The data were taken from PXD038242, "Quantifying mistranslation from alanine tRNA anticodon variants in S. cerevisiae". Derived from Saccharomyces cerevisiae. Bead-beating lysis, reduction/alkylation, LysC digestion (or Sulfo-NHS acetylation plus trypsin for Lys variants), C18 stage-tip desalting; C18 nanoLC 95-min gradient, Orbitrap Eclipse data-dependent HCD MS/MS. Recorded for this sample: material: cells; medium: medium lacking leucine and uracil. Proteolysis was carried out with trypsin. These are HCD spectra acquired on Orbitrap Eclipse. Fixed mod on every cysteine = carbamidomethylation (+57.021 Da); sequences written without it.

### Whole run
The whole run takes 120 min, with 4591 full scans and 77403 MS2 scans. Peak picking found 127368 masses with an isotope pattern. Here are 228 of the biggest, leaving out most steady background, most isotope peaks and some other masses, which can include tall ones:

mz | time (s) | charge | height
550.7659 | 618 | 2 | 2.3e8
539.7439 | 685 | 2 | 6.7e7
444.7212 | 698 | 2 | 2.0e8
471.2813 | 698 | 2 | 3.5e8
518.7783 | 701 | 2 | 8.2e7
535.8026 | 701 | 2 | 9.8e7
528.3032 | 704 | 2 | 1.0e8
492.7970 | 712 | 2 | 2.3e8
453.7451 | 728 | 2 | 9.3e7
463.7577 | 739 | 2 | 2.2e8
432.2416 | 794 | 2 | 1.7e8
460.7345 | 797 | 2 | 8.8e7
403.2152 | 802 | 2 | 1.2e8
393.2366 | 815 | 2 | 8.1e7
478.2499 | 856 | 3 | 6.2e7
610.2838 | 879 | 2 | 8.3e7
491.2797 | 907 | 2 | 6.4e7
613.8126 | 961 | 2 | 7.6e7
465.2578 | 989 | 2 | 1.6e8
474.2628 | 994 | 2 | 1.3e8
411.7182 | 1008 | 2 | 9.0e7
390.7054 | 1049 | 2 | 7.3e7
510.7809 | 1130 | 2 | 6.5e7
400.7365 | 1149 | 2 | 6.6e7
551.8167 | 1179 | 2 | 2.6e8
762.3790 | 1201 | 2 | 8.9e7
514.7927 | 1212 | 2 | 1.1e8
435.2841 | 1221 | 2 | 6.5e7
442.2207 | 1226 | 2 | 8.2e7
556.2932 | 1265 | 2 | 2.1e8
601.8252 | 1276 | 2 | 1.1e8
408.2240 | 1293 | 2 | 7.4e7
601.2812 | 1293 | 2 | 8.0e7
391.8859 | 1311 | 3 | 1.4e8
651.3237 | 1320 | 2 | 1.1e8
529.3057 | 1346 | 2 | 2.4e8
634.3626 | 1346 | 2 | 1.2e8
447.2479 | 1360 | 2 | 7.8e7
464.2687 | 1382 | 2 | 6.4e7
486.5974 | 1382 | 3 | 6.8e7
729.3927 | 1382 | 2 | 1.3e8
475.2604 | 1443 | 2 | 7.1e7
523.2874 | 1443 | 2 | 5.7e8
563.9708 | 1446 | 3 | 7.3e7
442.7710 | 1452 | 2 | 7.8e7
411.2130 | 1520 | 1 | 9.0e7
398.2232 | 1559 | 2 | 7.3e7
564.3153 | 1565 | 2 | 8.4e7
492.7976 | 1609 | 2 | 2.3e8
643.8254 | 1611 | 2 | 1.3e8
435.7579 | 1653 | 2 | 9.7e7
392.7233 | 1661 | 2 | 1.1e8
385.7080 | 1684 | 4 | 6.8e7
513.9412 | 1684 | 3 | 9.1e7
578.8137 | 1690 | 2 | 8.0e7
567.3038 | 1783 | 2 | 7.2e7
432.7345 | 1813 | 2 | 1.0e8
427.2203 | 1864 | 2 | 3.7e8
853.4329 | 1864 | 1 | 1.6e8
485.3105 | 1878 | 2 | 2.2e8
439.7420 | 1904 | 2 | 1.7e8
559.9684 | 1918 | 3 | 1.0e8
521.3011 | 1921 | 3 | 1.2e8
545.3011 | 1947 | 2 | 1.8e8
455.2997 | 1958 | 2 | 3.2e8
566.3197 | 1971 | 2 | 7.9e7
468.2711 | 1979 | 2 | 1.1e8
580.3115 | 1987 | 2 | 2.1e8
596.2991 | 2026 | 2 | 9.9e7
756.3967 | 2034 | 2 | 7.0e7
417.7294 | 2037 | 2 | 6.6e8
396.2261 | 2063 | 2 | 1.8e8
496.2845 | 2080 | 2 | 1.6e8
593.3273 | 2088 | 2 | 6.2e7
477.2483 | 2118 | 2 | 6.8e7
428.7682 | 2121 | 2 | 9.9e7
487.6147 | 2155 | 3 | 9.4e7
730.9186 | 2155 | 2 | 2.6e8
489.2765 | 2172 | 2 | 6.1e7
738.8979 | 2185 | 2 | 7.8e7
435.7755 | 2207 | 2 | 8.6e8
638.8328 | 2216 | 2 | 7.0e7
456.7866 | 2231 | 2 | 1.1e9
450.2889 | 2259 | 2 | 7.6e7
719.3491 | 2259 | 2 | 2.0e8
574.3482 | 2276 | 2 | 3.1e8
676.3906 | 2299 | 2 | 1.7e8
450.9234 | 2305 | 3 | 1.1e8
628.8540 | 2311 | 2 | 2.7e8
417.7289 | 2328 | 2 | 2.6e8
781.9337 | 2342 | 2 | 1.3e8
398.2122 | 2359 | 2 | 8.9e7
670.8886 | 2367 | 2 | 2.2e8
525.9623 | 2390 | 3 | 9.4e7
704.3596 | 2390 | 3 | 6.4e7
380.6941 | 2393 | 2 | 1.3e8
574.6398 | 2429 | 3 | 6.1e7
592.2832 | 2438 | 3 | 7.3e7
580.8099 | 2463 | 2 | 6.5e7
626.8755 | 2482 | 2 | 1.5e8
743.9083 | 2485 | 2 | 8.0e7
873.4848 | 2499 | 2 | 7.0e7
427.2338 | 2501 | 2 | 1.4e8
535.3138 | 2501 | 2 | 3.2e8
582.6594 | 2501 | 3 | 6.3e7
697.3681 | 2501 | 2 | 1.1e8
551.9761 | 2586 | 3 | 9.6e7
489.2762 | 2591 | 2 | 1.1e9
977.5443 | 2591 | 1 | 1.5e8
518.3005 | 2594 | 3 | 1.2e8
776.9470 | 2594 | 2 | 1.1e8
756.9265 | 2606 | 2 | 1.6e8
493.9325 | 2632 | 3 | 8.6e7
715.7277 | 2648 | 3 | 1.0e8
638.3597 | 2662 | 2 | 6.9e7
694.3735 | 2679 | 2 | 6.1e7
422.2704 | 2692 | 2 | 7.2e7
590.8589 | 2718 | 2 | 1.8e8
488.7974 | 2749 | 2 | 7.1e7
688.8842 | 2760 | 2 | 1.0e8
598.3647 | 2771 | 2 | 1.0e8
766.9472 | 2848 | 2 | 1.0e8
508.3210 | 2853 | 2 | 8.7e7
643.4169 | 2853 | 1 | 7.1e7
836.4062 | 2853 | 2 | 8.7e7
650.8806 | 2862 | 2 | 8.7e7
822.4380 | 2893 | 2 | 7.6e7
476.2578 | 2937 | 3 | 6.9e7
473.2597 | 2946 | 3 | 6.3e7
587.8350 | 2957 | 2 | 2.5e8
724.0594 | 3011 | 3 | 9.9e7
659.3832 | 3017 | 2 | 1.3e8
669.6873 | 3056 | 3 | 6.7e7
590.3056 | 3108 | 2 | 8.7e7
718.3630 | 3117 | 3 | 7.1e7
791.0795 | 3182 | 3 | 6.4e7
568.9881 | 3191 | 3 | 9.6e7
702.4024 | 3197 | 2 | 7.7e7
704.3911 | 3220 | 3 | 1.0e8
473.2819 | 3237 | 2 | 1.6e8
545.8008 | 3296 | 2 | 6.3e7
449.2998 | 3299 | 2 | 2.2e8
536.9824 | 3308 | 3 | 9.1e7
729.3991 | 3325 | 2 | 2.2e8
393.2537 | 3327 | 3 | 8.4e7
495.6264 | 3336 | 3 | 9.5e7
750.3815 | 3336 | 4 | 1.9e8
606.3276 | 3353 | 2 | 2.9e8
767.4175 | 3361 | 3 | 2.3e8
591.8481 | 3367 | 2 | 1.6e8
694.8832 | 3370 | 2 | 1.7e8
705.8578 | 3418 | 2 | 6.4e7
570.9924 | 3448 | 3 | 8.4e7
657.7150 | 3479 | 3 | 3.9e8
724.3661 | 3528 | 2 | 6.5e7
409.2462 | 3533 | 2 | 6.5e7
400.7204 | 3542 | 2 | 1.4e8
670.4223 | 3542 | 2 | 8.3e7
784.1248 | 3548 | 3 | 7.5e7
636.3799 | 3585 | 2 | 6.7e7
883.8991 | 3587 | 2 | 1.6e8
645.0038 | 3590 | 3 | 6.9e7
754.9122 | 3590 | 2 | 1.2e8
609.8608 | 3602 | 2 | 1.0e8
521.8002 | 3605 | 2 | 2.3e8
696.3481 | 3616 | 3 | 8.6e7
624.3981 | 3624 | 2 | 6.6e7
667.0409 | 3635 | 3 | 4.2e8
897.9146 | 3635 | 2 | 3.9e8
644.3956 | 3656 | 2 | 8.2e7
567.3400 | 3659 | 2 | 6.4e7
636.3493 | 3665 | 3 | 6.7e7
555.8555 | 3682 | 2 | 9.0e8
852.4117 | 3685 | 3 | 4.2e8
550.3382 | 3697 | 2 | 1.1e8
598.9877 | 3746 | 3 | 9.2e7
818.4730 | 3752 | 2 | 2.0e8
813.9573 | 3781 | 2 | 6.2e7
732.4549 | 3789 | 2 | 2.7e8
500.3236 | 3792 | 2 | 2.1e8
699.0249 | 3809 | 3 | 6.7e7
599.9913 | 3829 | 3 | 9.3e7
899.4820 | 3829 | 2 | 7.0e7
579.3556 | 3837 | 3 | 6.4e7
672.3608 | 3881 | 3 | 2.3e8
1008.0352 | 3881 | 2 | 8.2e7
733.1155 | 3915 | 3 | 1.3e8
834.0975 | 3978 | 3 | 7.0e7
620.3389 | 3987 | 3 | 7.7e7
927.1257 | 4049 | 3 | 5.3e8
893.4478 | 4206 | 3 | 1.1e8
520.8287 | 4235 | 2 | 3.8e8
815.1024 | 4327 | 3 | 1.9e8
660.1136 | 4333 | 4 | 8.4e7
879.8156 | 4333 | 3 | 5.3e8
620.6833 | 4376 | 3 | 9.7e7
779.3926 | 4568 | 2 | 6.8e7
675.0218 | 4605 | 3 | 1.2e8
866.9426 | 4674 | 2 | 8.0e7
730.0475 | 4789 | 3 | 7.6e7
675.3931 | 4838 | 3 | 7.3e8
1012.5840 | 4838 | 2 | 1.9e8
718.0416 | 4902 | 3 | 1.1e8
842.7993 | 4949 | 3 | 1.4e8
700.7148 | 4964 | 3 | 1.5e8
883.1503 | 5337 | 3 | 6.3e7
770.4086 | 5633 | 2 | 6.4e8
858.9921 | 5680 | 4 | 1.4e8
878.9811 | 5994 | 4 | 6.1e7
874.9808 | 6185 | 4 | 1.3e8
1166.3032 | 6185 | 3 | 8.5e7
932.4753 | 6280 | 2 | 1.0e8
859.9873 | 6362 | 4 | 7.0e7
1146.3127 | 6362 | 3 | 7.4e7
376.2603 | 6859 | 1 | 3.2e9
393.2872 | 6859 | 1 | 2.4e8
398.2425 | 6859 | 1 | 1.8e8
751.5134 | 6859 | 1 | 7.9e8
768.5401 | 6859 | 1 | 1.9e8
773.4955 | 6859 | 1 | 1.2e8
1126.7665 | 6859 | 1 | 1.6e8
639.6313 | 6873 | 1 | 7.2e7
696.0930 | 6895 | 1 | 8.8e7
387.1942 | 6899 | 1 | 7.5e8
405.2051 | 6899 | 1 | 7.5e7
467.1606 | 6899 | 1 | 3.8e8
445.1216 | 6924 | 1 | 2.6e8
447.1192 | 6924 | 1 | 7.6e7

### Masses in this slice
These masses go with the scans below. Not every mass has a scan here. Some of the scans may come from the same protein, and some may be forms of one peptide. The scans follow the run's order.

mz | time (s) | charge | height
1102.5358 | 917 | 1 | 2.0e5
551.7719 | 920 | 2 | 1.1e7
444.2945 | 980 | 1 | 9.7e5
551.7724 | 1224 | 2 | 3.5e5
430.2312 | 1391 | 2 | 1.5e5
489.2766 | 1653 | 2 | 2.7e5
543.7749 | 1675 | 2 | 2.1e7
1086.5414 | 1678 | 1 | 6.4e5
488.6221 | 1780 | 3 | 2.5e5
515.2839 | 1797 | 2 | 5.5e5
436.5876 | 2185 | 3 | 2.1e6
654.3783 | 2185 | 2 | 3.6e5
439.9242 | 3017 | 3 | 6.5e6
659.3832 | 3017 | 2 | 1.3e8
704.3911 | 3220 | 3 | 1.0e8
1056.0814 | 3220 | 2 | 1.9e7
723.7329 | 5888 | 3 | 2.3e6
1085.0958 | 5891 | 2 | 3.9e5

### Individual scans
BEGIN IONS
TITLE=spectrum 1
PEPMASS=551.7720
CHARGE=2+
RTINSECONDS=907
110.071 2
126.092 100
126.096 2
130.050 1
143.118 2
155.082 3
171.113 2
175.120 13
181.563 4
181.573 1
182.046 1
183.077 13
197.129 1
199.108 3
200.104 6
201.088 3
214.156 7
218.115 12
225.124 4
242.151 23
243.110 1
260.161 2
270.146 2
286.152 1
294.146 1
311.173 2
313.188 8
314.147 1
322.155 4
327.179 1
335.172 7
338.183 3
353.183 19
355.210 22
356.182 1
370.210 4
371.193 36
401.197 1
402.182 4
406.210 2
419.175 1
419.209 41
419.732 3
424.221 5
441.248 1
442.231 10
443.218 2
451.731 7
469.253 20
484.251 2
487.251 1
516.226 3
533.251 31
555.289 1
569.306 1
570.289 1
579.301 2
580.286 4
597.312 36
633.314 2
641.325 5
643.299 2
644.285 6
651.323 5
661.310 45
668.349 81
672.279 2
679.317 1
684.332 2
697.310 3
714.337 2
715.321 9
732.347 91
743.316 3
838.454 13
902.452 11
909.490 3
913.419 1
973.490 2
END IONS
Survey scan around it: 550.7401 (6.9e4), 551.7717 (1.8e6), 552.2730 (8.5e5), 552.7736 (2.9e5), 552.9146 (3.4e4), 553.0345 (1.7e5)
Rank 1: [+42.0106]-SAK[+42.0106]AQNPM[+15.9949]R
How sure: near certain
Could also be: nothing close
Source protein: Large ribosomal subunit protein uL5A (RPL11A, P0C0W9)
Fragment assignments: 175.120 [y1], 322.155 [y2], 419.209 [y3], 533.251 [y4], 661.310 [y5], 732.347 [y6], 902.452 [y7], 451.731 [y7^2], 973.490 [y8], 487.251 [y8^2], 130.050 [b1], 201.088 [b2], 371.193 [b3], 442.231 [b4], 570.289 [b5], 684.332 [b6], 355.210 [y3-CH4SO], 401.197 [y3-H2O], 402.182 [y3-NH3], 469.253 [y4-CH4SO], 516.226 [y4-NH3], 597.312 [y5-CH4SO], 644.285 [y5-NH3], 668.349 [y6-CH4SO], 715.321 [y6-NH3], 838.454 [y7-CH4SO], 419.732 [y7-CH4SO^2], 443.218 [y7-NH3^2], 909.490 [y8-CH4SO], 183.077 [b2-H2O], 353.183 [b3-H2O], 424.221 [b4-H2O], 200.104 [AQ internal], 214.156 [AK[+42.0106]-CO internal], 242.151 [AK[+42.0106] internal], 243.110 [QN internal], 313.188 [AK[+42.0106]A internal], 314.147 [AQN internal], 370.210 [K[+42.0106]AQ internal], 441.248 [AK[+42.0106]AQ internal], 484.251 [K[+42.0106]AQN internal], 126.092 [Imm-K(ac)-NH3], 143.118 [Imm-K(ac)]

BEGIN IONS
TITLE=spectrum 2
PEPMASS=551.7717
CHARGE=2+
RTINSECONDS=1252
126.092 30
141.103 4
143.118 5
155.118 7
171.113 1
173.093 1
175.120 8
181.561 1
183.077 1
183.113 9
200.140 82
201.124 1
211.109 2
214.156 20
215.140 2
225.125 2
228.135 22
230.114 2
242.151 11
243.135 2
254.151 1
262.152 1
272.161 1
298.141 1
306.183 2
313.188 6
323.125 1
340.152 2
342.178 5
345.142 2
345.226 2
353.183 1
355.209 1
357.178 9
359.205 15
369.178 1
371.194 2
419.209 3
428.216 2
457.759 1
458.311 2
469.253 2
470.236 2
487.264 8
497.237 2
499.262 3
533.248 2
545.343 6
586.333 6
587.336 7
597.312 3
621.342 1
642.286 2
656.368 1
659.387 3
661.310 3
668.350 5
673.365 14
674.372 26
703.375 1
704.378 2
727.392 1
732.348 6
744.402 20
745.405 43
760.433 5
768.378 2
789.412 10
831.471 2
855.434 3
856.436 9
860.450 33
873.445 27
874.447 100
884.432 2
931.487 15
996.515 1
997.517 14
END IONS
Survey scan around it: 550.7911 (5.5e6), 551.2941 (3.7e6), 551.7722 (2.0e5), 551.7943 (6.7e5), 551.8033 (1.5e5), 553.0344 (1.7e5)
Same precursor as scan 1, but 6 min later. Shared peaks include that scan's b3, y1, y3, y4, y5 and y6.
Rank 1: [+42.0106]-SAK[+42.0106]AQNPM[+15.9949]R
How sure: very likely
Could also be: nothing close
Source protein: Large ribosomal subunit protein uL5A (RPL11A, P0C0W9)
Fragment assignments: 175.120 [y1], 419.209 [y3], 533.248 [y4], 661.310 [y5], 732.348 [y6], 371.194 [b3], 355.209 [y3-CH4SO], 469.253 [y4-CH4SO], 597.312 [y5-CH4SO], 668.350 [y6-CH4SO], 183.077 [b2-H2O], 353.183 [b3-H2O], 173.093 [a2], 126.092 [Imm-K(ac)-NH3], 143.118 [Imm-K(ac)]

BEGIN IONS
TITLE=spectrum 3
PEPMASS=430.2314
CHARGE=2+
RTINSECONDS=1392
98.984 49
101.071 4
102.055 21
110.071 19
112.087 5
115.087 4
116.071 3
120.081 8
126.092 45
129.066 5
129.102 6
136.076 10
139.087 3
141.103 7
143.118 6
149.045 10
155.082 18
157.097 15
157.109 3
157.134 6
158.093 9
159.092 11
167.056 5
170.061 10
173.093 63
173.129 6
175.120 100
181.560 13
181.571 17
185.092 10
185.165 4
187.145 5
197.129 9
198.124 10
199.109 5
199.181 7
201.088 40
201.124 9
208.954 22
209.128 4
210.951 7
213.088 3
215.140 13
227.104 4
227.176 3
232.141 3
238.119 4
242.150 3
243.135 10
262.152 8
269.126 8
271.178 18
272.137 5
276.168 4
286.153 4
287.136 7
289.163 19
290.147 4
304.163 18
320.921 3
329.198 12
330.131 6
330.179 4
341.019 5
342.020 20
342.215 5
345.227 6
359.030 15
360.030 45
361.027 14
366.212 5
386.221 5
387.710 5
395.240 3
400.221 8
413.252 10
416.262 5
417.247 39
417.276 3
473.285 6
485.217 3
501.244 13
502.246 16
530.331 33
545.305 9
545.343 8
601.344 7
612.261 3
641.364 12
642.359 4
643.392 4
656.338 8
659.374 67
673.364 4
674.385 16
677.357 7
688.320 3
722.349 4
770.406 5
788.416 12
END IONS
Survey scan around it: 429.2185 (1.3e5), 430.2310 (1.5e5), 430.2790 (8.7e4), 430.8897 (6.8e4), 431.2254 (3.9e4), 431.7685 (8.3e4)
Rank 1: AEEILER
How sure: near certain
Could also be: nothing close
Source protein: Large ribosomal subunit protein uL5A (RPL11A, P0C0W9) (or a close relative)
Fragment assignments: 175.120 [y1], 304.163 [y2], 417.247 [y3], 530.331 [y4], 659.374 [y5], 788.416 [y6], 201.088 [b2], 330.131 [b3], 157.109 [y1-H2O], 158.093 [y1-NH3], 286.153 [y2-H2O], 287.136 [y2-NH3], 400.221 [y3-NH3], 641.364 [y5-H2O], 770.406 [y6-H2O], 173.093 [a2], 102.055 [Imm-E], 112.087 [Imm-R-NH3]

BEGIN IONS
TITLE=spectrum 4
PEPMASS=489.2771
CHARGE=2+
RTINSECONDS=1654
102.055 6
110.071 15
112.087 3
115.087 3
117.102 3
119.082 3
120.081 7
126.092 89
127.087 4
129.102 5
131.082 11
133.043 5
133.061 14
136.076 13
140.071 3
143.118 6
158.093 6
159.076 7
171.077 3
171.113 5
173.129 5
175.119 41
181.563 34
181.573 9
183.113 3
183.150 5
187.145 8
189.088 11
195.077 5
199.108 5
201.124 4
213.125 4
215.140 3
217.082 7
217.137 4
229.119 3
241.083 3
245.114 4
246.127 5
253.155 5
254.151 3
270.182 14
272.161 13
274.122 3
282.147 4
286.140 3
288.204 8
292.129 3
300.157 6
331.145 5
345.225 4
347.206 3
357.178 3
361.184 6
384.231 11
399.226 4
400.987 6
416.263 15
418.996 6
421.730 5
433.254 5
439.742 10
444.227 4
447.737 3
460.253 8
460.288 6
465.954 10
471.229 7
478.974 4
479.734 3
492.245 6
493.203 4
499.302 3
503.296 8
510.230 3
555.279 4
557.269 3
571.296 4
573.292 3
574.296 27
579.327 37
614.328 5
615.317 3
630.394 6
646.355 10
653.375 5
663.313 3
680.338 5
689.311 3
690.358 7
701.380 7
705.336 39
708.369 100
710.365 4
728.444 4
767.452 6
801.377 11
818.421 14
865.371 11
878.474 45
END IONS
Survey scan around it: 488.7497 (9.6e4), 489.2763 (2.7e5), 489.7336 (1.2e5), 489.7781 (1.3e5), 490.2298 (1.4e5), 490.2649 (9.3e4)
Rank 1: VK[+42.0106]EYQLR
How sure: near certain
Could also be: nothing close
Source protein: Large ribosomal subunit protein uL5A (RPL11A, P0C0W9) (or a close relative)
Fragment assignments: 175.119 [y1], 288.204 [y2], 416.263 [y3], 579.327 [y4], 708.369 [y5], 878.474 [y6], 439.742 [y6^2], 270.182 [b2], 399.226 [b3], 158.093 [y1-NH3], 253.155 [b2-NH3], 102.055 [Imm-E], 112.087 [Imm-R-NH3], 126.092 [Imm-K(ac)-NH3], 136.076 [Imm-Y], 143.118 [Imm-K(ac)]

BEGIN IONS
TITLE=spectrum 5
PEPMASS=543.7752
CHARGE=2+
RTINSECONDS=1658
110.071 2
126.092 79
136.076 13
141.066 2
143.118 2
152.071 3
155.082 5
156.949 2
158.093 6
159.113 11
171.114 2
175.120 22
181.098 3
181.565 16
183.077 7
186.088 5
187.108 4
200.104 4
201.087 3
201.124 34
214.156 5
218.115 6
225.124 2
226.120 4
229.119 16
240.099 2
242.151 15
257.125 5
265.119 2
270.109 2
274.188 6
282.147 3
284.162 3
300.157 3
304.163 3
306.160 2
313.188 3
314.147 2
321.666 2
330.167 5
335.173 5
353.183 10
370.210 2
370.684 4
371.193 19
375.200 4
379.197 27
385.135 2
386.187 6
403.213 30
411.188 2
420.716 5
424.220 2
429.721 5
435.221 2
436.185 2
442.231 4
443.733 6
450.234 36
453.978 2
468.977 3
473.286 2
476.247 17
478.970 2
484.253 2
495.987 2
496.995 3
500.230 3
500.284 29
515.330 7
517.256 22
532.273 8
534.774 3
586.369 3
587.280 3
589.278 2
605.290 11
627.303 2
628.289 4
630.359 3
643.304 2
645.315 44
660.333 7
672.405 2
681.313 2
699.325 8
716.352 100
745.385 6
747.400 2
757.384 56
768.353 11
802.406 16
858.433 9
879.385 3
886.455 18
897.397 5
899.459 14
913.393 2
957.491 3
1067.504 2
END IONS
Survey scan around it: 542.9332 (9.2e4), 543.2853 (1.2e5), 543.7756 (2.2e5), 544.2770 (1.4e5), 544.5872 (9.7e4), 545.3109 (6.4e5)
Relative to scan 2, this peptide measures about 15.99 Da lighter. The peaks in common include scan 2's b3 and y1. Moved by the same mass: scan 2's y3 to 403.213, y4 to 517.256, y5 to 645.315, y6 to 716.352.
Rank 1: [+42.0106]-SAK[+42.0106]AQNPMR
How sure: near certain
Could also be: nothing close
Source protein: Large ribosomal subunit protein uL5A (RPL11A, P0C0W9)
Fragment assignments: 175.120 [y1], 306.160 [y2], 403.213 [y3], 517.256 [y4], 645.315 [y5], 716.352 [y6], 886.455 [y7], 443.733 [y7^2], 957.491 [y8], 201.087 [b2], 371.193 [b3], 442.231 [b4], 158.093 [y1-NH3], 386.187 [y3-NH3], 500.230 [y4-NH3], 628.289 [y5-NH3], 699.325 [y6-NH3], 435.221 [y7-NH3^2], 183.077 [b2-H2O], 353.183 [b3-H2O], 424.220 [b4-H2O], 313.188 [AK[+42.0106]A internal], 314.147 [AQN internal], 370.210 [K[+42.0106]AQ internal], 484.253 [K[+42.0106]AQN internal], 126.092 [Imm-K(ac)-NH3], 143.118 [Imm-K(ac)]

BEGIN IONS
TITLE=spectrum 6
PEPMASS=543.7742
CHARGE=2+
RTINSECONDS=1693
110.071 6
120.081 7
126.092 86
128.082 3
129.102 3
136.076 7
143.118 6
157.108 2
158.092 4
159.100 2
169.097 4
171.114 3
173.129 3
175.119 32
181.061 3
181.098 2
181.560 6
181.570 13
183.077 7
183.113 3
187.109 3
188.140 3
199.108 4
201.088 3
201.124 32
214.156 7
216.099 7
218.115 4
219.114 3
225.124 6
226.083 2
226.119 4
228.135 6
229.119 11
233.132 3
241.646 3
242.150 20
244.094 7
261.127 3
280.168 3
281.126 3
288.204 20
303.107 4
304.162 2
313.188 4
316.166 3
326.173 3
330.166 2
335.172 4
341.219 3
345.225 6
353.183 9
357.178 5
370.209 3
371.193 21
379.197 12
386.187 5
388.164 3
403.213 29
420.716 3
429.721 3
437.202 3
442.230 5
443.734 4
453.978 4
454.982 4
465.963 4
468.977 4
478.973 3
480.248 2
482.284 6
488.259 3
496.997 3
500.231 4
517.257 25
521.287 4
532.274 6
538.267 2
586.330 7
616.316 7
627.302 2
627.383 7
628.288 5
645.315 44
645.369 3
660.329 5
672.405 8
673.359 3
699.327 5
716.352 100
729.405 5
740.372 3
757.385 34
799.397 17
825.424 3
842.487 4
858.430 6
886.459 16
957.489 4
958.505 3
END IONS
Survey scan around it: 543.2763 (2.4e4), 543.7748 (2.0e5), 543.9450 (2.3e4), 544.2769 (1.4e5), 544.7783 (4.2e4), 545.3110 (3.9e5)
Same precursor as scan 5. The peaks in common include scan 5's y1, y3, y4, y5, y6, y7, y7^2 and y8.
Rank 1: [+42.0106]-SAK[+42.0106]AQNPMR
How sure: near certain
Could also be: nothing close
Source protein: Large ribosomal subunit protein uL5A (RPL11A, P0C0W9)
Fragment assignments: 175.119 [y1], 403.213 [y3], 517.257 [y4], 645.315 [y5], 716.352 [y6], 886.459 [y7], 443.734 [y7^2], 957.489 [y8], 201.088 [b2], 371.193 [b3], 442.230 [b4], 157.108 [y1-H2O], 158.092 [y1-NH3], 386.187 [y3-NH3], 500.231 [y4-NH3], 628.288 [y5-NH3], 699.327 [y6-NH3], 183.077 [b2-H2O], 353.183 [b3-H2O], 313.188 [AK[+42.0106]A internal], 370.209 [K[+42.0106]AQ internal], 126.092 [Imm-K(ac)-NH3], 143.118 [Imm-K(ac)]

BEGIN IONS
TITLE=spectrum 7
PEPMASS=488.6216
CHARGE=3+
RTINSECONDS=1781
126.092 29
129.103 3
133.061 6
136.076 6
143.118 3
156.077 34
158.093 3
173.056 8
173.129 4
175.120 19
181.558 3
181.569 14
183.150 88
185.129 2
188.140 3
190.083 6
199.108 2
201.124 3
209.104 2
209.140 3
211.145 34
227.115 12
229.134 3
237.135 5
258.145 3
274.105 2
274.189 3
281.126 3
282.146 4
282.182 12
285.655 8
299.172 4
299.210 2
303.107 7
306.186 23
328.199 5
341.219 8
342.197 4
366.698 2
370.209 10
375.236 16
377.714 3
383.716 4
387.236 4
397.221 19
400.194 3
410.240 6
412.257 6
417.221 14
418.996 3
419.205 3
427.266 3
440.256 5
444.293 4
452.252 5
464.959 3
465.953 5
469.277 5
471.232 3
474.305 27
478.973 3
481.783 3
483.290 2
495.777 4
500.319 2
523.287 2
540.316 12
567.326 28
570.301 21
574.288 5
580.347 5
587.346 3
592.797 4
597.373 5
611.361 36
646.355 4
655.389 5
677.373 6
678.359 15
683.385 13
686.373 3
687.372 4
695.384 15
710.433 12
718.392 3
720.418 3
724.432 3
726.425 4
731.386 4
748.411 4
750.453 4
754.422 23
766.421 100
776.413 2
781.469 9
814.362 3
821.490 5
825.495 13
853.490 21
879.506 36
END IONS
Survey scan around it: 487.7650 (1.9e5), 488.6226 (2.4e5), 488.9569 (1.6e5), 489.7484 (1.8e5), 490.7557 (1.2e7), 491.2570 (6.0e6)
Rank 1: RNEK[+42.0106]IAVHVTVR
How sure: near certain
Could also be: nothing close
Source protein: Large ribosomal subunit protein uL5A (RPL11A, P0C0W9) (or a close relative)
Fragment assignments: 175.120 [y1], 274.189 [y2], 375.236 [y3], 474.305 [y4], 611.361 [y5], 306.186 [y5^2], 710.433 [y6], 781.469 [y7], 400.194 [b3], 570.301 [b4], 285.655 [b4^2], 683.385 [b5], 342.197 [b5^2], 754.422 [b6], 377.714 [b6^2], 853.490 [b7], 495.777 [b8^2], 158.093 [y1-NH3], 655.389 [a5], 726.425 [a6], 825.495 [a7], 126.092 [Imm-K(ac)-NH3], 143.118 [Imm-K(ac)]

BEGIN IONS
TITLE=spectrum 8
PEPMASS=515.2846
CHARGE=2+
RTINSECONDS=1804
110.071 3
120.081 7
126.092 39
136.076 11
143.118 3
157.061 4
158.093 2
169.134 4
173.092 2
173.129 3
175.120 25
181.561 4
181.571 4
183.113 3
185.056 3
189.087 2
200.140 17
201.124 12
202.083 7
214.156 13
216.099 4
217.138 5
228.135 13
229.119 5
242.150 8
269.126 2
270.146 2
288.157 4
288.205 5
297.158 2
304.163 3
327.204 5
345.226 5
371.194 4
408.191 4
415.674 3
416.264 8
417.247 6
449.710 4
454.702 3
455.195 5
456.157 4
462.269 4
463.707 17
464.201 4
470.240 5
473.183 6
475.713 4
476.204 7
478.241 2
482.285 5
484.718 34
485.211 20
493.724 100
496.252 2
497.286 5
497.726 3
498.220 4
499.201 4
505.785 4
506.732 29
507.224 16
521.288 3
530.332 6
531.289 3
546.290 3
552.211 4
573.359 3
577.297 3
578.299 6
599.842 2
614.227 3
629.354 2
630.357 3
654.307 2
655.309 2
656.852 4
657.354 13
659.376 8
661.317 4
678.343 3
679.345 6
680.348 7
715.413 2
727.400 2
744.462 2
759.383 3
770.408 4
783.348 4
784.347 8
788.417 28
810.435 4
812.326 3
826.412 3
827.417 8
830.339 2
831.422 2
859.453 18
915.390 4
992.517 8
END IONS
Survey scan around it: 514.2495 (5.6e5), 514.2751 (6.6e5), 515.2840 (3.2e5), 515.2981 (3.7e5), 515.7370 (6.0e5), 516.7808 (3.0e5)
Relative to scan 3, the neutral mass is about 170.11 Da heavier. The peaks in common include that scan's y1, y2, y3, y4, y5 and y6. Moved by the same mass: that scan's b2 to 371.194 (b3 here).
Rank 1: K[+42.0106]AEEILER
How sure: near certain
Could also be: nothing close
Source protein: Large ribosomal subunit protein uL5A (RPL11A, P0C0W9) (or a close relative)
Fragment assignments: 175.120 [y1], 304.163 [y2], 417.247 [y3], 530.332 [y4], 659.376 [y5], 788.417 [y6], 859.453 [y7], 242.150 [b2], 371.194 [b3], 158.093 [y1-NH3], 770.408 [y6-H2O], 143.118 [a1], 214.156 [a2], 126.092 [Imm-K(ac)-NH3]

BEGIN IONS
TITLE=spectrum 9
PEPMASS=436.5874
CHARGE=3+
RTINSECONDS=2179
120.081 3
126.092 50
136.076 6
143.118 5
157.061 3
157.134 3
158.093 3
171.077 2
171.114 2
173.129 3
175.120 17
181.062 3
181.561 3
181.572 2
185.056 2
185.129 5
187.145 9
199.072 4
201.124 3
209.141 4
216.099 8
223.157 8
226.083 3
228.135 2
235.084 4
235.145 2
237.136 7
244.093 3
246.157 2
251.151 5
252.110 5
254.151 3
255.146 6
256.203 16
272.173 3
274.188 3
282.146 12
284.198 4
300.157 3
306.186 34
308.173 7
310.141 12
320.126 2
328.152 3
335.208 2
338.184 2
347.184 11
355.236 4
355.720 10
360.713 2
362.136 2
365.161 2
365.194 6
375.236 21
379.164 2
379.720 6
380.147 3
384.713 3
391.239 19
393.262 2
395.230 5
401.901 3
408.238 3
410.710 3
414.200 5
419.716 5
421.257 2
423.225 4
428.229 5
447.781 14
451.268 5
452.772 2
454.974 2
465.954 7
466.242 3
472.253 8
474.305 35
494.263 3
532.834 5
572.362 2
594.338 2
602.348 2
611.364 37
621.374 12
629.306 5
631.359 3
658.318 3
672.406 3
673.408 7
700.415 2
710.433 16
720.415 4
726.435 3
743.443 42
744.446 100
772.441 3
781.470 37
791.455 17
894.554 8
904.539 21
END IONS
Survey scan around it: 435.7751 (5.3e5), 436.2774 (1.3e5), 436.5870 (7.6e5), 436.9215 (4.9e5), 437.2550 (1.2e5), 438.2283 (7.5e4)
Compared with scan 7, the neutral mass is about 156.10 Da lighter. Recurring here: that scan's y1, y2, y3, y4, y5, y5^2, y6 and y7. Shifted by that mass: scan 7's b3 to 244.093 (b2 here), b4 to 414.200 (b3 here).
Rank 1: NEK[+42.0106]IAVHVTVR
How sure: near certain
Could also be: nothing close
Source protein: Large ribosomal subunit protein uL5A (RPL11A, P0C0W9) (or a close relative)
Fragment assignments: 175.120 [y1], 274.188 [y2], 375.236 [y3], 474.305 [y4], 611.364 [y5], 306.186 [y5^2], 710.433 [y6], 355.720 [y6^2], 781.470 [y7], 391.239 [y7^2], 894.554 [y8], 447.781 [y8^2], 532.834 [y9^2], 244.093 [b2], 414.200 [b3], 158.093 [y1-NH3], 594.338 [y5-NH3], 226.083 [b2-H2O], 216.099 [a2], 284.198 [IAV internal], 308.173 [AVH internal], 338.184 [HVT internal], 355.236 [K[+42.0106]IA internal], 421.257 [IAVH internal], 126.092 [Imm-K(ac)-NH3], 143.118 [Imm-K(ac)]

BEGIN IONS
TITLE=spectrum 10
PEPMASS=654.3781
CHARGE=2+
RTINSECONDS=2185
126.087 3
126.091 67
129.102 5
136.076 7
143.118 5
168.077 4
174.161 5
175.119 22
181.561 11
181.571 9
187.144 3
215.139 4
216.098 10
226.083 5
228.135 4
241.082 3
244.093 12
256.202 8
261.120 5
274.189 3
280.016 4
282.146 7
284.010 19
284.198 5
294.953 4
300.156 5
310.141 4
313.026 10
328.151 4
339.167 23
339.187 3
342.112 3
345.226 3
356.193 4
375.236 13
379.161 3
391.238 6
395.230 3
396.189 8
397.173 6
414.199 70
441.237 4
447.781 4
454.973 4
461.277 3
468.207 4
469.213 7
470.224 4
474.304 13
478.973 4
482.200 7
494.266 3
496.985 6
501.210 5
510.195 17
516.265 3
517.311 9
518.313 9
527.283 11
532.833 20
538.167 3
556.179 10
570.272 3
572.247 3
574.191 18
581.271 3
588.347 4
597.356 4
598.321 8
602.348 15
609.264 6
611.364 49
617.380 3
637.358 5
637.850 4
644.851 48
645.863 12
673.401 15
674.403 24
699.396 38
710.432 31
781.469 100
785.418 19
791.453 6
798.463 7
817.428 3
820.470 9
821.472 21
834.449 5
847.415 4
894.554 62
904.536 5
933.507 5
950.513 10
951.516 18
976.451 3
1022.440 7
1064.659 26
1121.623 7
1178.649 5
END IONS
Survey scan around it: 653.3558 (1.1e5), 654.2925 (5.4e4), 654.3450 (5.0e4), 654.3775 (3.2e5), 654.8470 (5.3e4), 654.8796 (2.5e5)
Same neutral mass as scan 9, at another charge and at about the same time. The peaks in common include scan 9's y4, y5, y6, y7, y7^2, y8, y8^2 and y9^2.
Rank 1: NEK[+42.0106]IAVHVTVR
How sure: near certain
Could also be: nothing close
Source protein: Large ribosomal subunit protein uL5A (RPL11A, P0C0W9) (or a close relative)
Fragment assignments: 175.119 [y1], 274.189 [y2], 375.236 [y3], 474.304 [y4], 611.364 [y5], 710.432 [y6], 781.469 [y7], 391.238 [y7^2], 894.554 [y8], 447.781 [y8^2], 1064.659 [y9], 532.833 [y9^2], 597.356 [y10^2], 244.093 [b2], 414.199 [b3], 527.283 [b4], 598.321 [b5], 834.449 [b7], 588.347 [y10-H2O^2], 226.083 [b2-H2O], 396.189 [b3-H2O], 397.173 [b3-NH3], 817.428 [b7-NH3], 216.098 [a2], 645.863 [parent-NH3^2], 256.202 [K[+42.0106]I-CO internal], 282.146 [EK[+42.0106]-H2O internal], 284.198 [K[+42.0106]I internal], 300.156 [EK[+42.0106] internal], 126.091 [Imm-K(ac)-NH3], 143.118 [Imm-K(ac)]

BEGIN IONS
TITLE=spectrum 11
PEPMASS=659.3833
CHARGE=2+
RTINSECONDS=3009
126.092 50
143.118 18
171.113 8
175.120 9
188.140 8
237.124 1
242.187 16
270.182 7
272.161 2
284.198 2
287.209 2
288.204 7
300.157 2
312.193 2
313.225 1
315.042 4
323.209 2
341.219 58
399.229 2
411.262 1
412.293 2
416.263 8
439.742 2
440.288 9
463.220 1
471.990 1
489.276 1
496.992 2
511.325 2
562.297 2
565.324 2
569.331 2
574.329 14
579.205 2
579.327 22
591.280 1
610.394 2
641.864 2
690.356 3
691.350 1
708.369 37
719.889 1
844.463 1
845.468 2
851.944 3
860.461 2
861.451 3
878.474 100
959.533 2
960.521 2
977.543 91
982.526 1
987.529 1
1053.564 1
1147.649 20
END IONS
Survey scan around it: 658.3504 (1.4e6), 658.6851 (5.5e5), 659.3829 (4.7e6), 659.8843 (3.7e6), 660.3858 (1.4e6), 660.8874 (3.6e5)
Against scan 4, the neutral mass is about 340.21 Da heavier. Recurring here: scan 4's y1, y2, y3, y4, y5, y6 and y6^2. Shifted by that mass: that scan's b2 to 610.394 (b5 here).
Rank 1: GLK[+42.0106]VK[+42.0106]EYQLR
How sure: very likely
Could also be: nothing close
Source protein: Large ribosomal subunit protein uL5A (RPL11A, P0C0W9) (or a close relative)
Fragment assignments: 175.120 [y1], 288.204 [y2], 416.263 [y3], 579.327 [y4], 708.369 [y5], 878.474 [y6], 439.742 [y6^2], 977.543 [y7], 489.276 [y7^2], 1147.649 [y8], 574.329 [y8^2], 171.113 [b2], 341.219 [b3], 440.288 [b4], 610.394 [b5], 562.297 [y4-NH3], 690.356 [y5-H2O], 691.350 [y5-NH3], 860.461 [y6-H2O], 861.451 [y6-NH3], 959.533 [y7-H2O], 960.521 [y7-NH3], 565.324 [y8-H2O^2], 323.209 [b3-H2O], 143.118 [a2], 313.225 [a3], 412.293 [a4], 242.187 [K[+42.0106]V-CO internal], 270.182 [K[+42.0106]V internal], 272.161 [K[+42.0106]E-CO internal], 284.198 [LK[+42.0106] internal], 300.157 [K[+42.0106]E internal], 463.220 [K[+42.0106]EY internal], 569.331 [K[+42.0106]VK[+42.0106]E internal], 591.280 [K[+42.0106]EYQ internal], 126.092 [Imm-K(ac)-NH3]

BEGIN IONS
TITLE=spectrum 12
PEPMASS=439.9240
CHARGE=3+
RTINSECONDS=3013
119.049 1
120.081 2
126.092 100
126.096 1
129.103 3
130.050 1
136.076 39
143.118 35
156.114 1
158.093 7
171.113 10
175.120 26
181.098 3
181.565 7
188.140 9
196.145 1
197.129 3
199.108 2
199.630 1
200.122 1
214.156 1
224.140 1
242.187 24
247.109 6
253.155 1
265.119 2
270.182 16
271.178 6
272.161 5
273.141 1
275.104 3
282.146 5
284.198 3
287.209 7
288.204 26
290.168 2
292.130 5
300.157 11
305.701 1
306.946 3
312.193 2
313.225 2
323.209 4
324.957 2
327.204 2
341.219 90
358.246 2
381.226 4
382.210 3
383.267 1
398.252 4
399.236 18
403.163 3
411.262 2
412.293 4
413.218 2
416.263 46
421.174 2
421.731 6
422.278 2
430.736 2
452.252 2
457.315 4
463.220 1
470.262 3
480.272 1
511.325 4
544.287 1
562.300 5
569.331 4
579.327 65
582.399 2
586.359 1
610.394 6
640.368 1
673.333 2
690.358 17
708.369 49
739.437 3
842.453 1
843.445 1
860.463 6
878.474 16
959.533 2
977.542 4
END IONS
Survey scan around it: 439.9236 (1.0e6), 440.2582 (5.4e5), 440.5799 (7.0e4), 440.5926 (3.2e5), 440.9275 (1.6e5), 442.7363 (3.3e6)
The same neutral mass as scan 11, at another charge and at about the same time. Shared peaks include scan 11's b5, y1, y2, y3, y4, y5, y6 and y7.
Rank 1: GLK[+42.0106]VK[+42.0106]EYQLR
How sure: very likely
Could also be: nothing close
Source protein: Large ribosomal subunit protein uL5A (RPL11A, P0C0W9) (or a close relative)
Fragment assignments: 175.120 [y1], 288.204 [y2], 416.263 [y3], 579.327 [y4], 290.168 [y4^2], 708.369 [y5], 878.474 [y6], 977.542 [y7], 171.113 [b2], 341.219 [b3], 610.394 [b5], 305.701 [b5^2], 739.437 [b6], 158.093 [y1-NH3], 271.178 [y2-NH3], 398.252 [y3-H2O], 399.236 [y3-NH3], 200.122 [y3-NH3^2], 562.300 [y4-NH3], 690.358 [y5-H2O], 860.463 [y6-H2O], 430.736 [y6-H2O^2], 959.533 [y7-H2O], 480.272 [y7-H2O^2], 323.209 [b3-H2O], 422.278 [b4-H2O], 143.118 [a2], 313.225 [a3], 582.399 [a5], 242.187 [K[+42.0106]V-CO internal], 270.182 [K[+42.0106]V internal], 272.161 [K[+42.0106]E-CO internal], 282.146 [K[+42.0106]E-H2O internal], 284.198 [LK[+42.0106] internal], 292.130 [YQ internal], 300.157 [K[+42.0106]E internal], 383.267 [LK[+42.0106]V internal], 403.163 [EYQ-H2O internal], 421.174 [EYQ internal], 463.220 [K[+42.0106]EY internal], 569.331 [K[+42.0106]VK[+42.0106]E internal], 126.092 [Imm-K(ac)-NH3], 136.076 [Imm-Y]

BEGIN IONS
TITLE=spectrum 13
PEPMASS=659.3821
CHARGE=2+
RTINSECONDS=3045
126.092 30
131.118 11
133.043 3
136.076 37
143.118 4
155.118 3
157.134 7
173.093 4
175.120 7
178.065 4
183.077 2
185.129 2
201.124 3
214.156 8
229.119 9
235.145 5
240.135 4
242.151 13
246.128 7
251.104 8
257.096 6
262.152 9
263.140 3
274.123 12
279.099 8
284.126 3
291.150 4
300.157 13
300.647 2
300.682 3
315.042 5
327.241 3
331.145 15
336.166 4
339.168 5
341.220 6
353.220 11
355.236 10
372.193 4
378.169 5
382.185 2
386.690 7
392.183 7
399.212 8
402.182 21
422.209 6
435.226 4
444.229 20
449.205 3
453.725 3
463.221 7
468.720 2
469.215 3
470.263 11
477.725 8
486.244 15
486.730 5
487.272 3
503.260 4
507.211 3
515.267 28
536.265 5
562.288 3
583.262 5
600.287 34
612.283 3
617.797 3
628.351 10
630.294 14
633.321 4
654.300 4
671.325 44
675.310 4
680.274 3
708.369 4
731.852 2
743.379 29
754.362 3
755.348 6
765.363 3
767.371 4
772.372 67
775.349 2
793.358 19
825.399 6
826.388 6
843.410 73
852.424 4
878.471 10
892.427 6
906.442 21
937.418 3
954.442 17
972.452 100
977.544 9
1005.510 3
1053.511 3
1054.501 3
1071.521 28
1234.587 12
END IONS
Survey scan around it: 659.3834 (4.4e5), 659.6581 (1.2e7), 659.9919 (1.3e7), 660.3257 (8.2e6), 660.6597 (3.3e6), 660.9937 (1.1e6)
The same neutral mass and time as scan 11, whose b3, y5, y6 and y7 recur. So this is probably the same peptide, although on its own this scan gives no match.
Rank 1: unknown

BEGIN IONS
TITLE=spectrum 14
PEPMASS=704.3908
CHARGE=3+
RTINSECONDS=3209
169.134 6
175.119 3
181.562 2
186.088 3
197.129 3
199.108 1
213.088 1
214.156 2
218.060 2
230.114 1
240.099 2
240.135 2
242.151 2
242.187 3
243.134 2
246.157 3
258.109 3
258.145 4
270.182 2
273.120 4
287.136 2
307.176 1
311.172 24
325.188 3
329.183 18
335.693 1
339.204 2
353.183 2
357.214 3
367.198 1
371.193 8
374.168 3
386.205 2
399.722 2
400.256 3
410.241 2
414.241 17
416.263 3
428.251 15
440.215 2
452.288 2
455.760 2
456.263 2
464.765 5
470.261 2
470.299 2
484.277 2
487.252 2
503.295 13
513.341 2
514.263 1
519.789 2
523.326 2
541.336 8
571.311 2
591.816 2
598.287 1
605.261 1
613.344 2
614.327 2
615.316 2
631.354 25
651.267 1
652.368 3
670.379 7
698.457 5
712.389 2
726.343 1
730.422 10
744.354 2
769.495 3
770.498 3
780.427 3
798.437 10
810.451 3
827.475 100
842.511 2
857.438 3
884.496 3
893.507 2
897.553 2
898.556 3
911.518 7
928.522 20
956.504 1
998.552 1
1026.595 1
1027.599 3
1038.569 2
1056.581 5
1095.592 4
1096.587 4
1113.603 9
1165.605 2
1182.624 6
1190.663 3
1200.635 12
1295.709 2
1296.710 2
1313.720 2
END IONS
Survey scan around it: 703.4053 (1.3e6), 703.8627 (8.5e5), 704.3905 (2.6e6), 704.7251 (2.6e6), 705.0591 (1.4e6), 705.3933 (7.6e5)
Rank 1: ASK[+42.0106]VLEQLSGQTPVQSK[+42.0106]AR
How sure: very likely
Could also be: nothing close
Source protein: Large ribosomal subunit protein uL5A (RPL11A, P0C0W9) (or a close relative)
Fragment assignments: 175.119 [y1], 246.157 [y2], 416.263 [y3], 503.295 [y4], 631.354 [y5], 730.422 [y6], 827.475 [y7], 414.241 [y7^2], 928.522 [y8], 464.765 [y8^2], 1056.581 [y9], 1113.603 [y10], 1200.635 [y11], 1313.720 [y12], 329.183 [b3], 428.251 [b4], 541.336 [b5], 670.379 [b6], 335.693 [b6^2], 798.437 [b7], 399.722 [b7^2], 911.518 [b8], 456.263 [b8^2], 998.552 [b9], 613.344 [y5-H2O], 614.327 [y5-NH3], 307.176 [y5-H2O^2], 810.451 [y7-NH3], 455.760 [y8-H2O^2], 1038.569 [y9-H2O], 519.789 [y9-H2O^2], 1095.592 [y10-H2O], 1096.587 [y10-NH3], 1182.624 [y11-H2O], 591.816 [y11-H2O^2], 1295.709 [y12-H2O], 712.389 [y13-H2O^2], 311.172 [b3-H2O], 410.241 [b4-H2O], 523.326 [b5-H2O], 652.368 [b6-H2O], 780.427 [b7-H2O], 893.507 [b8-H2O], 400.256 [a4], 513.341 [a5], 169.134 [PV-CO internal], 186.088 [GQ internal], 197.129 [PV internal], 199.108 [TP internal], 214.156 [QL-CO internal], 230.114 [QT internal], 240.099 [EQ-H2O internal], 240.135 [SK[+42.0106]-H2O internal], 242.151 [QL internal], 242.187 [K[+42.0106]V-CO internal], 243.134 [LE internal], 258.109 [EQ internal], 258.145 [SK[+42.0106] internal], 270.182 [K[+42.0106]V internal], 273.120 [SGQ internal], 287.136 [GQT internal], 325.188 [PVQ internal], 339.204 [SK[+42.0106]V-H2O internal], 353.183 [LEQ-H2O internal], 357.214 [SK[+42.0106]V internal], 371.193 [LEQ internal], 374.168 [SGQT internal], 386.205 [QSK[+42.0106] internal], 470.261 [VLEQ internal], 470.299 [SK[+42.0106]VL internal], 484.277 [LEQL internal], 1296.710 [y12-H2O isotope]

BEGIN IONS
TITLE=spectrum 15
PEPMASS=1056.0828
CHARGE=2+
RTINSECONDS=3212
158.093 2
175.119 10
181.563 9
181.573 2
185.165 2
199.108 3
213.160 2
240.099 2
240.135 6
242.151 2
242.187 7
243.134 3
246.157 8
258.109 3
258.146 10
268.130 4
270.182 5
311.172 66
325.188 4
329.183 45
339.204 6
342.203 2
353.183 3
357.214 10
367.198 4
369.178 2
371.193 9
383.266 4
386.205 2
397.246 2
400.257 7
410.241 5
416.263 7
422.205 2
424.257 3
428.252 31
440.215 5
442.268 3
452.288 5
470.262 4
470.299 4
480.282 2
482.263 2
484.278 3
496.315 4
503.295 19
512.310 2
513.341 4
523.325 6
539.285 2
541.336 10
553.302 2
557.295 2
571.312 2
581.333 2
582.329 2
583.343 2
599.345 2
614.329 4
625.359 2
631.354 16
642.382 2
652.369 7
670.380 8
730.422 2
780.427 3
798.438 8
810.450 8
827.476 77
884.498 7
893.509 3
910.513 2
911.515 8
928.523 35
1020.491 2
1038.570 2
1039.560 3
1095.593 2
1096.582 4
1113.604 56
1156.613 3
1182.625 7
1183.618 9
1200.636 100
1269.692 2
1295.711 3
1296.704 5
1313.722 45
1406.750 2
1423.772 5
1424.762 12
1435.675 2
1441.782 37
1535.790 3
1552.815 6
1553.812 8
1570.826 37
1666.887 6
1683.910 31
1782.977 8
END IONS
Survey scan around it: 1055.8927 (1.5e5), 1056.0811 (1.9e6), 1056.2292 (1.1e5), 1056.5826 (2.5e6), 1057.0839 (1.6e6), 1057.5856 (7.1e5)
The same neutral mass as scan 14, in a different charge state and at about the same time. The peaks in common include that scan's y4, y5, y6, y7, y8, y10, y11 and y12.
Rank 1: ASK[+42.0106]VLEQLSGQTPVQSK[+42.0106]AR
How sure: very likely
Could also be: nothing close
Source protein: Large ribosomal subunit protein uL5A (RPL11A, P0C0W9) (or a close relative)
Fragment assignments: 175.119 [y1], 246.157 [y2], 416.263 [y3], 503.295 [y4], 631.354 [y5], 730.422 [y6], 827.476 [y7], 928.523 [y8], 1113.604 [y10], 1200.636 [y11], 1313.722 [y12], 1441.782 [y13], 1570.826 [y14], 1683.910 [y15], 1782.977 [y16], 329.183 [b3], 428.252 [b4], 541.336 [b5], 670.380 [b6], 798.438 [b7], 911.515 [b8], 158.093 [y1-NH3], 614.329 [y5-NH3], 810.450 [y7-NH3], 910.513 [y8-H2O], 1038.570 [y9-H2O], 1039.560 [y9-NH3], 1095.593 [y10-H2O], 1096.582 [y10-NH3], 1182.625 [y11-H2O], 1295.711 [y12-H2O], 1296.704 [y12-NH3], 1423.772 [y13-H2O], 1424.762 [y13-NH3], 1552.815 [y14-H2O], 1666.887 [y15-NH3], 311.172 [b3-H2O], 410.241 [b4-H2O], 523.325 [b5-H2O], 652.369 [b6-H2O], 780.427 [b7-H2O], 893.509 [b8-H2O], 400.257 [a4], 513.341 [a5], 642.382 [a6], 185.165 [VL-CO internal], 199.108 [TP internal], 213.160 [VL internal], 240.099 [EQ-H2O internal], 240.135 [SK[+42.0106]-H2O internal], 242.151 [QL internal], 242.187 [K[+42.0106]V-CO internal], 243.134 [LE internal], 258.109 [EQ internal], 258.146 [SK[+42.0106] internal], 270.182 [K[+42.0106]V internal], 325.188 [PVQ internal], 339.204 [SK[+42.0106]V-H2O internal], 342.203 [VLE internal], 353.183 [LEQ-H2O internal], 357.214 [SK[+42.0106]V internal], 371.193 [LEQ internal], 383.266 [K[+42.0106]VL internal], 386.205 [QSK[+42.0106] internal], 470.262 [VLEQ internal], 470.299 [SK[+42.0106]VL internal], 484.278 [LEQL internal], 512.310 [K[+42.0106]VLE internal], 582.329 [PVQSK[+42.0106] internal], 1553.812 [y14-H2O isotope]

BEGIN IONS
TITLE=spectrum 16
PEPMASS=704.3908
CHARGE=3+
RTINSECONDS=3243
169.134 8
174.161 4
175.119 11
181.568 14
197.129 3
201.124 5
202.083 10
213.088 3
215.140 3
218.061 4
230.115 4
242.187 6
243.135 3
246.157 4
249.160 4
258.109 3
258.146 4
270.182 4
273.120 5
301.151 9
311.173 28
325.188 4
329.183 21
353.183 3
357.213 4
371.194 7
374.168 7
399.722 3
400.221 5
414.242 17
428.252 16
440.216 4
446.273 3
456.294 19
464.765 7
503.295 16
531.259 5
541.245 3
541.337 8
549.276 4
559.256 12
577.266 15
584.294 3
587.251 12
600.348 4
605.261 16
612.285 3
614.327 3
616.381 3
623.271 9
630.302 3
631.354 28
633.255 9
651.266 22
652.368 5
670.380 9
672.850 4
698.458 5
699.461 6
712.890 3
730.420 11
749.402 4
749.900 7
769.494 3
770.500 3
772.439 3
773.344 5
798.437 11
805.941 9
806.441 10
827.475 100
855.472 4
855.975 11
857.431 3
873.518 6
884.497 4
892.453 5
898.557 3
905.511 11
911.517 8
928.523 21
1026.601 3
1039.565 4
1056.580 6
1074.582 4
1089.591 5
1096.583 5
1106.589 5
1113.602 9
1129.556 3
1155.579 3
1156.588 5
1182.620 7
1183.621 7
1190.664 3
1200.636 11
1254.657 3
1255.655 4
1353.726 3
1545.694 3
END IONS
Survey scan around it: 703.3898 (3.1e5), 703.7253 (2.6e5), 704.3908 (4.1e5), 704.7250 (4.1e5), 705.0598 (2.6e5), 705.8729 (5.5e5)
Same precursor as scan 14. The peaks in common include scan 14's y6, y7, y7^2, y8, y8^2, y9, y10 and y11.
Rank 1: ASK[+42.0106]VLEQLSGQTPVQSK[+42.0106]AR
How sure: very likely
Could also be: nothing close
Source protein: Large ribosomal subunit protein uL5A (RPL11A, P0C0W9) (or a close relative)
Fragment assignments: 175.119 [y1], 246.157 [y2], 503.295 [y4], 631.354 [y5], 730.420 [y6], 827.475 [y7], 414.242 [y7^2], 928.523 [y8], 464.765 [y8^2], 1056.580 [y9], 1113.602 [y10], 1200.636 [y11], 329.183 [b3], 428.252 [b4], 541.337 [b5], 670.380 [b6], 798.437 [b7], 399.722 [b7^2], 911.517 [b8], 614.327 [y5-NH3], 1039.565 [y9-NH3], 1096.583 [y10-NH3], 1182.620 [y11-H2O], 311.173 [b3-H2O], 652.368 [b6-H2O], 169.134 [PV-CO internal], 197.129 [PV internal], 201.124 [LS internal], 215.140 [LE-CO internal], 230.115 [QT internal], 242.187 [K[+42.0106]V-CO internal], 243.135 [LE internal], 258.109 [EQ internal], 258.146 [SK[+42.0106] internal], 270.182 [K[+42.0106]V internal], 273.120 [SGQ internal], 325.188 [PVQ internal], 353.183 [LEQ-H2O internal], 357.213 [SK[+42.0106]V internal], 371.194 [LEQ internal], 374.168 [SGQT internal], 1183.621 [y11-H2O isotope]

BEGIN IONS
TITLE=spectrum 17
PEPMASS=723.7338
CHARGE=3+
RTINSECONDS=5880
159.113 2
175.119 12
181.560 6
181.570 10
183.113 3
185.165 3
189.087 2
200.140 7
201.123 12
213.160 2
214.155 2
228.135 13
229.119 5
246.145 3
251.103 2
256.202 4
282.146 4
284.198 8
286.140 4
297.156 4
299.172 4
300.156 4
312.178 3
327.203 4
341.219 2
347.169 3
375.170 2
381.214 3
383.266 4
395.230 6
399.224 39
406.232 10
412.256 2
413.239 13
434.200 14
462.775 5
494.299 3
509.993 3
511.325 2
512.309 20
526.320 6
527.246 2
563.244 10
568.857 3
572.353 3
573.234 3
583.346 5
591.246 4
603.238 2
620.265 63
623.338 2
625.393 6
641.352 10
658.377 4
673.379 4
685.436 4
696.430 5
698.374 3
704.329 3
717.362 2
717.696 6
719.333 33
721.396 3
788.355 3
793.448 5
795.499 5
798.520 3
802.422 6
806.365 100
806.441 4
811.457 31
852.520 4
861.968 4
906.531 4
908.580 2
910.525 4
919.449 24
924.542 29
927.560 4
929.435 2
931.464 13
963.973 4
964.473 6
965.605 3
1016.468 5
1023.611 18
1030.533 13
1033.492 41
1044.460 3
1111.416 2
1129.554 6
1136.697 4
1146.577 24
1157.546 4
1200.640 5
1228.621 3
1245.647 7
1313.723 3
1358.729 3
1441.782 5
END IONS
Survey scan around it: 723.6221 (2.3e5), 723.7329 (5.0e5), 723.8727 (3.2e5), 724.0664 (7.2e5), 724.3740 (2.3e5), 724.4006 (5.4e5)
Rank 1: DLK[+42.0106]IEK[+42.0106]LVLNISVGESGDR
How sure: very likely
Could also be: nothing close
Source protein: Large ribosomal subunit protein uL5A (RPL11A, P0C0W9) (or a close relative)
Fragment assignments: 175.119 [y1], 347.169 [y3], 434.200 [y4], 563.244 [y5], 620.265 [y6], 719.333 [y7], 806.365 [y8], 919.449 [y9], 1033.492 [y10], 1146.577 [y11], 1245.647 [y12], 1358.729 [y13], 229.119 [b2], 399.224 [b3], 512.309 [b4], 641.352 [b5], 811.457 [b6], 406.232 [b6^2], 924.542 [b7], 462.775 [b7^2], 1023.611 [b8], 1136.697 [b9], 568.857 [b9^2], 603.238 [y6-NH3], 788.355 [y8-H2O], 1016.468 [y10-NH3], 1129.554 [y11-NH3], 1228.621 [y12-NH3], 381.214 [b3-H2O], 494.299 [b4-H2O], 312.178 [b5-H2O^2], 793.448 [b6-H2O], 906.531 [b7-H2O], 201.123 [a2], 185.165 [LV-CO internal], 200.140 [LN-CO internal], 213.160 [LV internal], 228.135 [LN internal], 256.202 [LK[+42.0106]-CO internal], 282.146 [EK[+42.0106]-H2O internal], 284.198 [LK[+42.0106] internal], 286.140 [VGE internal], 300.156 [EK[+42.0106] internal], 327.203 [VLN internal], 341.219 [LNI internal], 383.266 [K[+42.0106]LV internal], 395.230 [K[+42.0106]IE-H2O internal], 413.239 [K[+42.0106]IE internal], 583.346 [K[+42.0106]IEK[+42.0106] internal]

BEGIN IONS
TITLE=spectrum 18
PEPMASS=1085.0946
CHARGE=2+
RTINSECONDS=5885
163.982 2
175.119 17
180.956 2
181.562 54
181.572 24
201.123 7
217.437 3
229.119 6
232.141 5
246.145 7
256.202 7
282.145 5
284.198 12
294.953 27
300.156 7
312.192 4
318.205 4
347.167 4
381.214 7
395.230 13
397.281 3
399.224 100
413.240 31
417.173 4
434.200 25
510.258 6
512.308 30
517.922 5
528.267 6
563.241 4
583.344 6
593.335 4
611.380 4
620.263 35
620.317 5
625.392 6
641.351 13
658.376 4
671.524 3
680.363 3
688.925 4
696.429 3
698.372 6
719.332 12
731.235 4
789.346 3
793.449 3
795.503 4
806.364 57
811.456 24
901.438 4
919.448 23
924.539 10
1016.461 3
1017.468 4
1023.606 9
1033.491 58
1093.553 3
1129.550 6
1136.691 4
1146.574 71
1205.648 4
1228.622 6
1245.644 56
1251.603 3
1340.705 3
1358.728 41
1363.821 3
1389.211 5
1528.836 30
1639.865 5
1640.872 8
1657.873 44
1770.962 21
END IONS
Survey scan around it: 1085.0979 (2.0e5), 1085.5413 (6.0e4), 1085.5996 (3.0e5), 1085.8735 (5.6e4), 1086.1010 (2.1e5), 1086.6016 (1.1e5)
The same neutral mass as scan 17, in a different charge state and at about the same time. Shared peaks include that scan's y6, y7, y8, y9, y10, y11, y12 and y13.
Rank 1: DLK[+42.0106]IEK[+42.0106]LVLNISVGESGDR
How sure: very likely
Could also be: nothing close
Source protein: Large ribosomal subunit protein uL5A (RPL11A, P0C0W9) (or a close relative)
Fragment assignments: 175.119 [y1], 347.167 [y3], 434.200 [y4], 563.241 [y5], 620.263 [y6], 719.332 [y7], 806.364 [y8], 919.448 [y9], 1033.491 [y10], 1146.574 [y11], 1245.644 [y12], 1358.728 [y13], 1528.836 [y14], 1657.873 [y15], 1770.962 [y16], 229.119 [b2], 399.224 [b3], 512.308 [b4], 641.351 [b5], 811.456 [b6], 924.539 [b7], 1023.606 [b8], 1136.691 [b9], 1363.821 [b11], 417.173 [y4-NH3], 901.438 [y9-H2O], 1016.461 [y10-NH3], 1129.550 [y11-NH3], 1228.622 [y12-NH3], 1340.705 [y13-H2O], 1639.865 [y15-H2O], 381.214 [b3-H2O], 793.449 [b6-H2O], 201.123 [a2], 256.202 [LK[+42.0106]-CO internal], 282.145 [EK[+42.0106]-H2O internal], 284.198 [LK[+42.0106] internal], 300.156 [EK[+42.0106] internal], 395.230 [K[+42.0106]IE-H2O internal], 397.281 [LK[+42.0106]I internal], 413.240 [K[+42.0106]IE internal], 583.344 [K[+42.0106]IEK[+42.0106] internal], 1017.468 [y10-NH3 isotope], 1640.872 [y15-H2O isotope]

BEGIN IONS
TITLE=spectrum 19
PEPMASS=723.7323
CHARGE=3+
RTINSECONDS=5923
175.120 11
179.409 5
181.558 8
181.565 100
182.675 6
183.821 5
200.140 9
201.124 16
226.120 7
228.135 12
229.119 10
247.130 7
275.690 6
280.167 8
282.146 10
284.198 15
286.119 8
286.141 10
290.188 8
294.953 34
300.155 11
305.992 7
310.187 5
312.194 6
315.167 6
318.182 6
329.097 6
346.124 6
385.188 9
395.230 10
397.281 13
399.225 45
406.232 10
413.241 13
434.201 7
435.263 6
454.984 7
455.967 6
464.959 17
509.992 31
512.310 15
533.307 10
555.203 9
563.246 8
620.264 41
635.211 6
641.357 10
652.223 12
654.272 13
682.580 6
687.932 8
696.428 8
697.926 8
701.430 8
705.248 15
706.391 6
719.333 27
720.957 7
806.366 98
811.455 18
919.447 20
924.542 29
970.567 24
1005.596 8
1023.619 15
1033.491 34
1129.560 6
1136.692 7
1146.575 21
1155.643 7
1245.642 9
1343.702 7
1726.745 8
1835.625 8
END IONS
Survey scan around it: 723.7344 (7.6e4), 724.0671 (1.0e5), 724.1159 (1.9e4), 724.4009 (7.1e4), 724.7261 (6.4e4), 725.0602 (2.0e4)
Same neutral mass as scan 18, in a different charge state. Recurring here: that scan's y5, y6, y7, y8, y9, y10, y11 and y12.
Rank 1: DLK[+42.0106]IEK[+42.0106]LVLNISVGESGDR
How sure: very likely
Could also be: nothing close
Source protein: Large ribosomal subunit protein uL5A (RPL11A, P0C0W9) (or a close relative)
Fragment assignments: 175.120 [y1], 434.201 [y4], 563.246 [y5], 620.264 [y6], 719.333 [y7], 806.366 [y8], 919.447 [y9], 1033.491 [y10], 1146.575 [y11], 1245.642 [y12], 229.119 [b2], 399.225 [b3], 512.310 [b4], 641.357 [b5], 811.455 [b6], 406.232 [b6^2], 924.542 [b7], 1023.619 [b8], 1136.692 [b9], 1129.560 [y11-NH3], 1005.596 [b8-H2O], 201.124 [a2], 200.140 [LN-CO internal], 228.135 [LN internal], 282.146 [EK[+42.0106]-H2O internal], 284.198 [LK[+42.0106] internal], 286.141 [VGE internal], 300.155 [EK[+42.0106] internal], 315.167 [NIS internal], 395.230 [K[+42.0106]IE-H2O internal], 397.281 [LK[+42.0106]I internal], 413.241 [K[+42.0106]IE internal]

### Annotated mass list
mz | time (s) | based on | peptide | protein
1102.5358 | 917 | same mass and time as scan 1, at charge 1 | [+42.0106]-SAK[+42.0106]AQNPM[+15.9949]R | RPL11A
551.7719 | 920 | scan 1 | [+42.0106]-SAK[+42.0106]AQNPM[+15.9949]R | RPL11A
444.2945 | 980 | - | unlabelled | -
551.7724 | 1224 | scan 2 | [+42.0106]-SAK[+42.0106]AQNPM[+15.9949]R | RPL11A
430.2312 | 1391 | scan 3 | AEEILER | RPL11A (or a close relative)
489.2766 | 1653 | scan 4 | VK[+42.0106]EYQLR | RPL11A (or a close relative)
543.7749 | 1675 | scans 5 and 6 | [+42.0106]-SAK[+42.0106]AQNPMR | RPL11A
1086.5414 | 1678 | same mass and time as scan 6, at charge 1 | [+42.0106]-SAK[+42.0106]AQNPMR | RPL11A
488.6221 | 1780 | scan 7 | RNEK[+42.0106]IAVHVTVR | RPL11A (or a close relative)
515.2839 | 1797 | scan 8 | K[+42.0106]AEEILER | RPL11A (or a close relative)
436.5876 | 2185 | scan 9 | NEK[+42.0106]IAVHVTVR | RPL11A (or a close relative)
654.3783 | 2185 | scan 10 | NEK[+42.0106]IAVHVTVR | RPL11A (or a close relative)
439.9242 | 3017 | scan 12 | GLK[+42.0106]VK[+42.0106]EYQLR | RPL11A (or a close relative)
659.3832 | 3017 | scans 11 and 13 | GLK[+42.0106]VK[+42.0106]EYQLR | RPL11A (or a close relative)
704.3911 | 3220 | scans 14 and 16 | ASK[+42.0106]VLEQLSGQTPVQSK[+42.0106]AR | RPL11A (or a close relative)
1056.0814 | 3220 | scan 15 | ASK[+42.0106]VLEQLSGQTPVQSK[+42.0106]AR | RPL11A (or a close relative)
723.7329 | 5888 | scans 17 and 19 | DLK[+42.0106]IEK[+42.0106]LVLNISVGESGDR | RPL11A (or a close relative)
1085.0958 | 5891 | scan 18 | DLK[+42.0106]IEK[+42.0106]LVLNISVGESGDR | RPL11A (or a close relative)

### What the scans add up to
- Scans 1, 2, 3, 4, 5, 6, 7, 8, 9, 10, 11, 12, 14, 15, 16, 17, 18 and 19: 9 peptides of Large ribosomal subunit protein uL5A (RPL11A, P0C0W9). These scans cover residues 2-29, 33-51, 61-72 and 75-92 of its 174 residues. 8 of the peptides could also come from a close relative.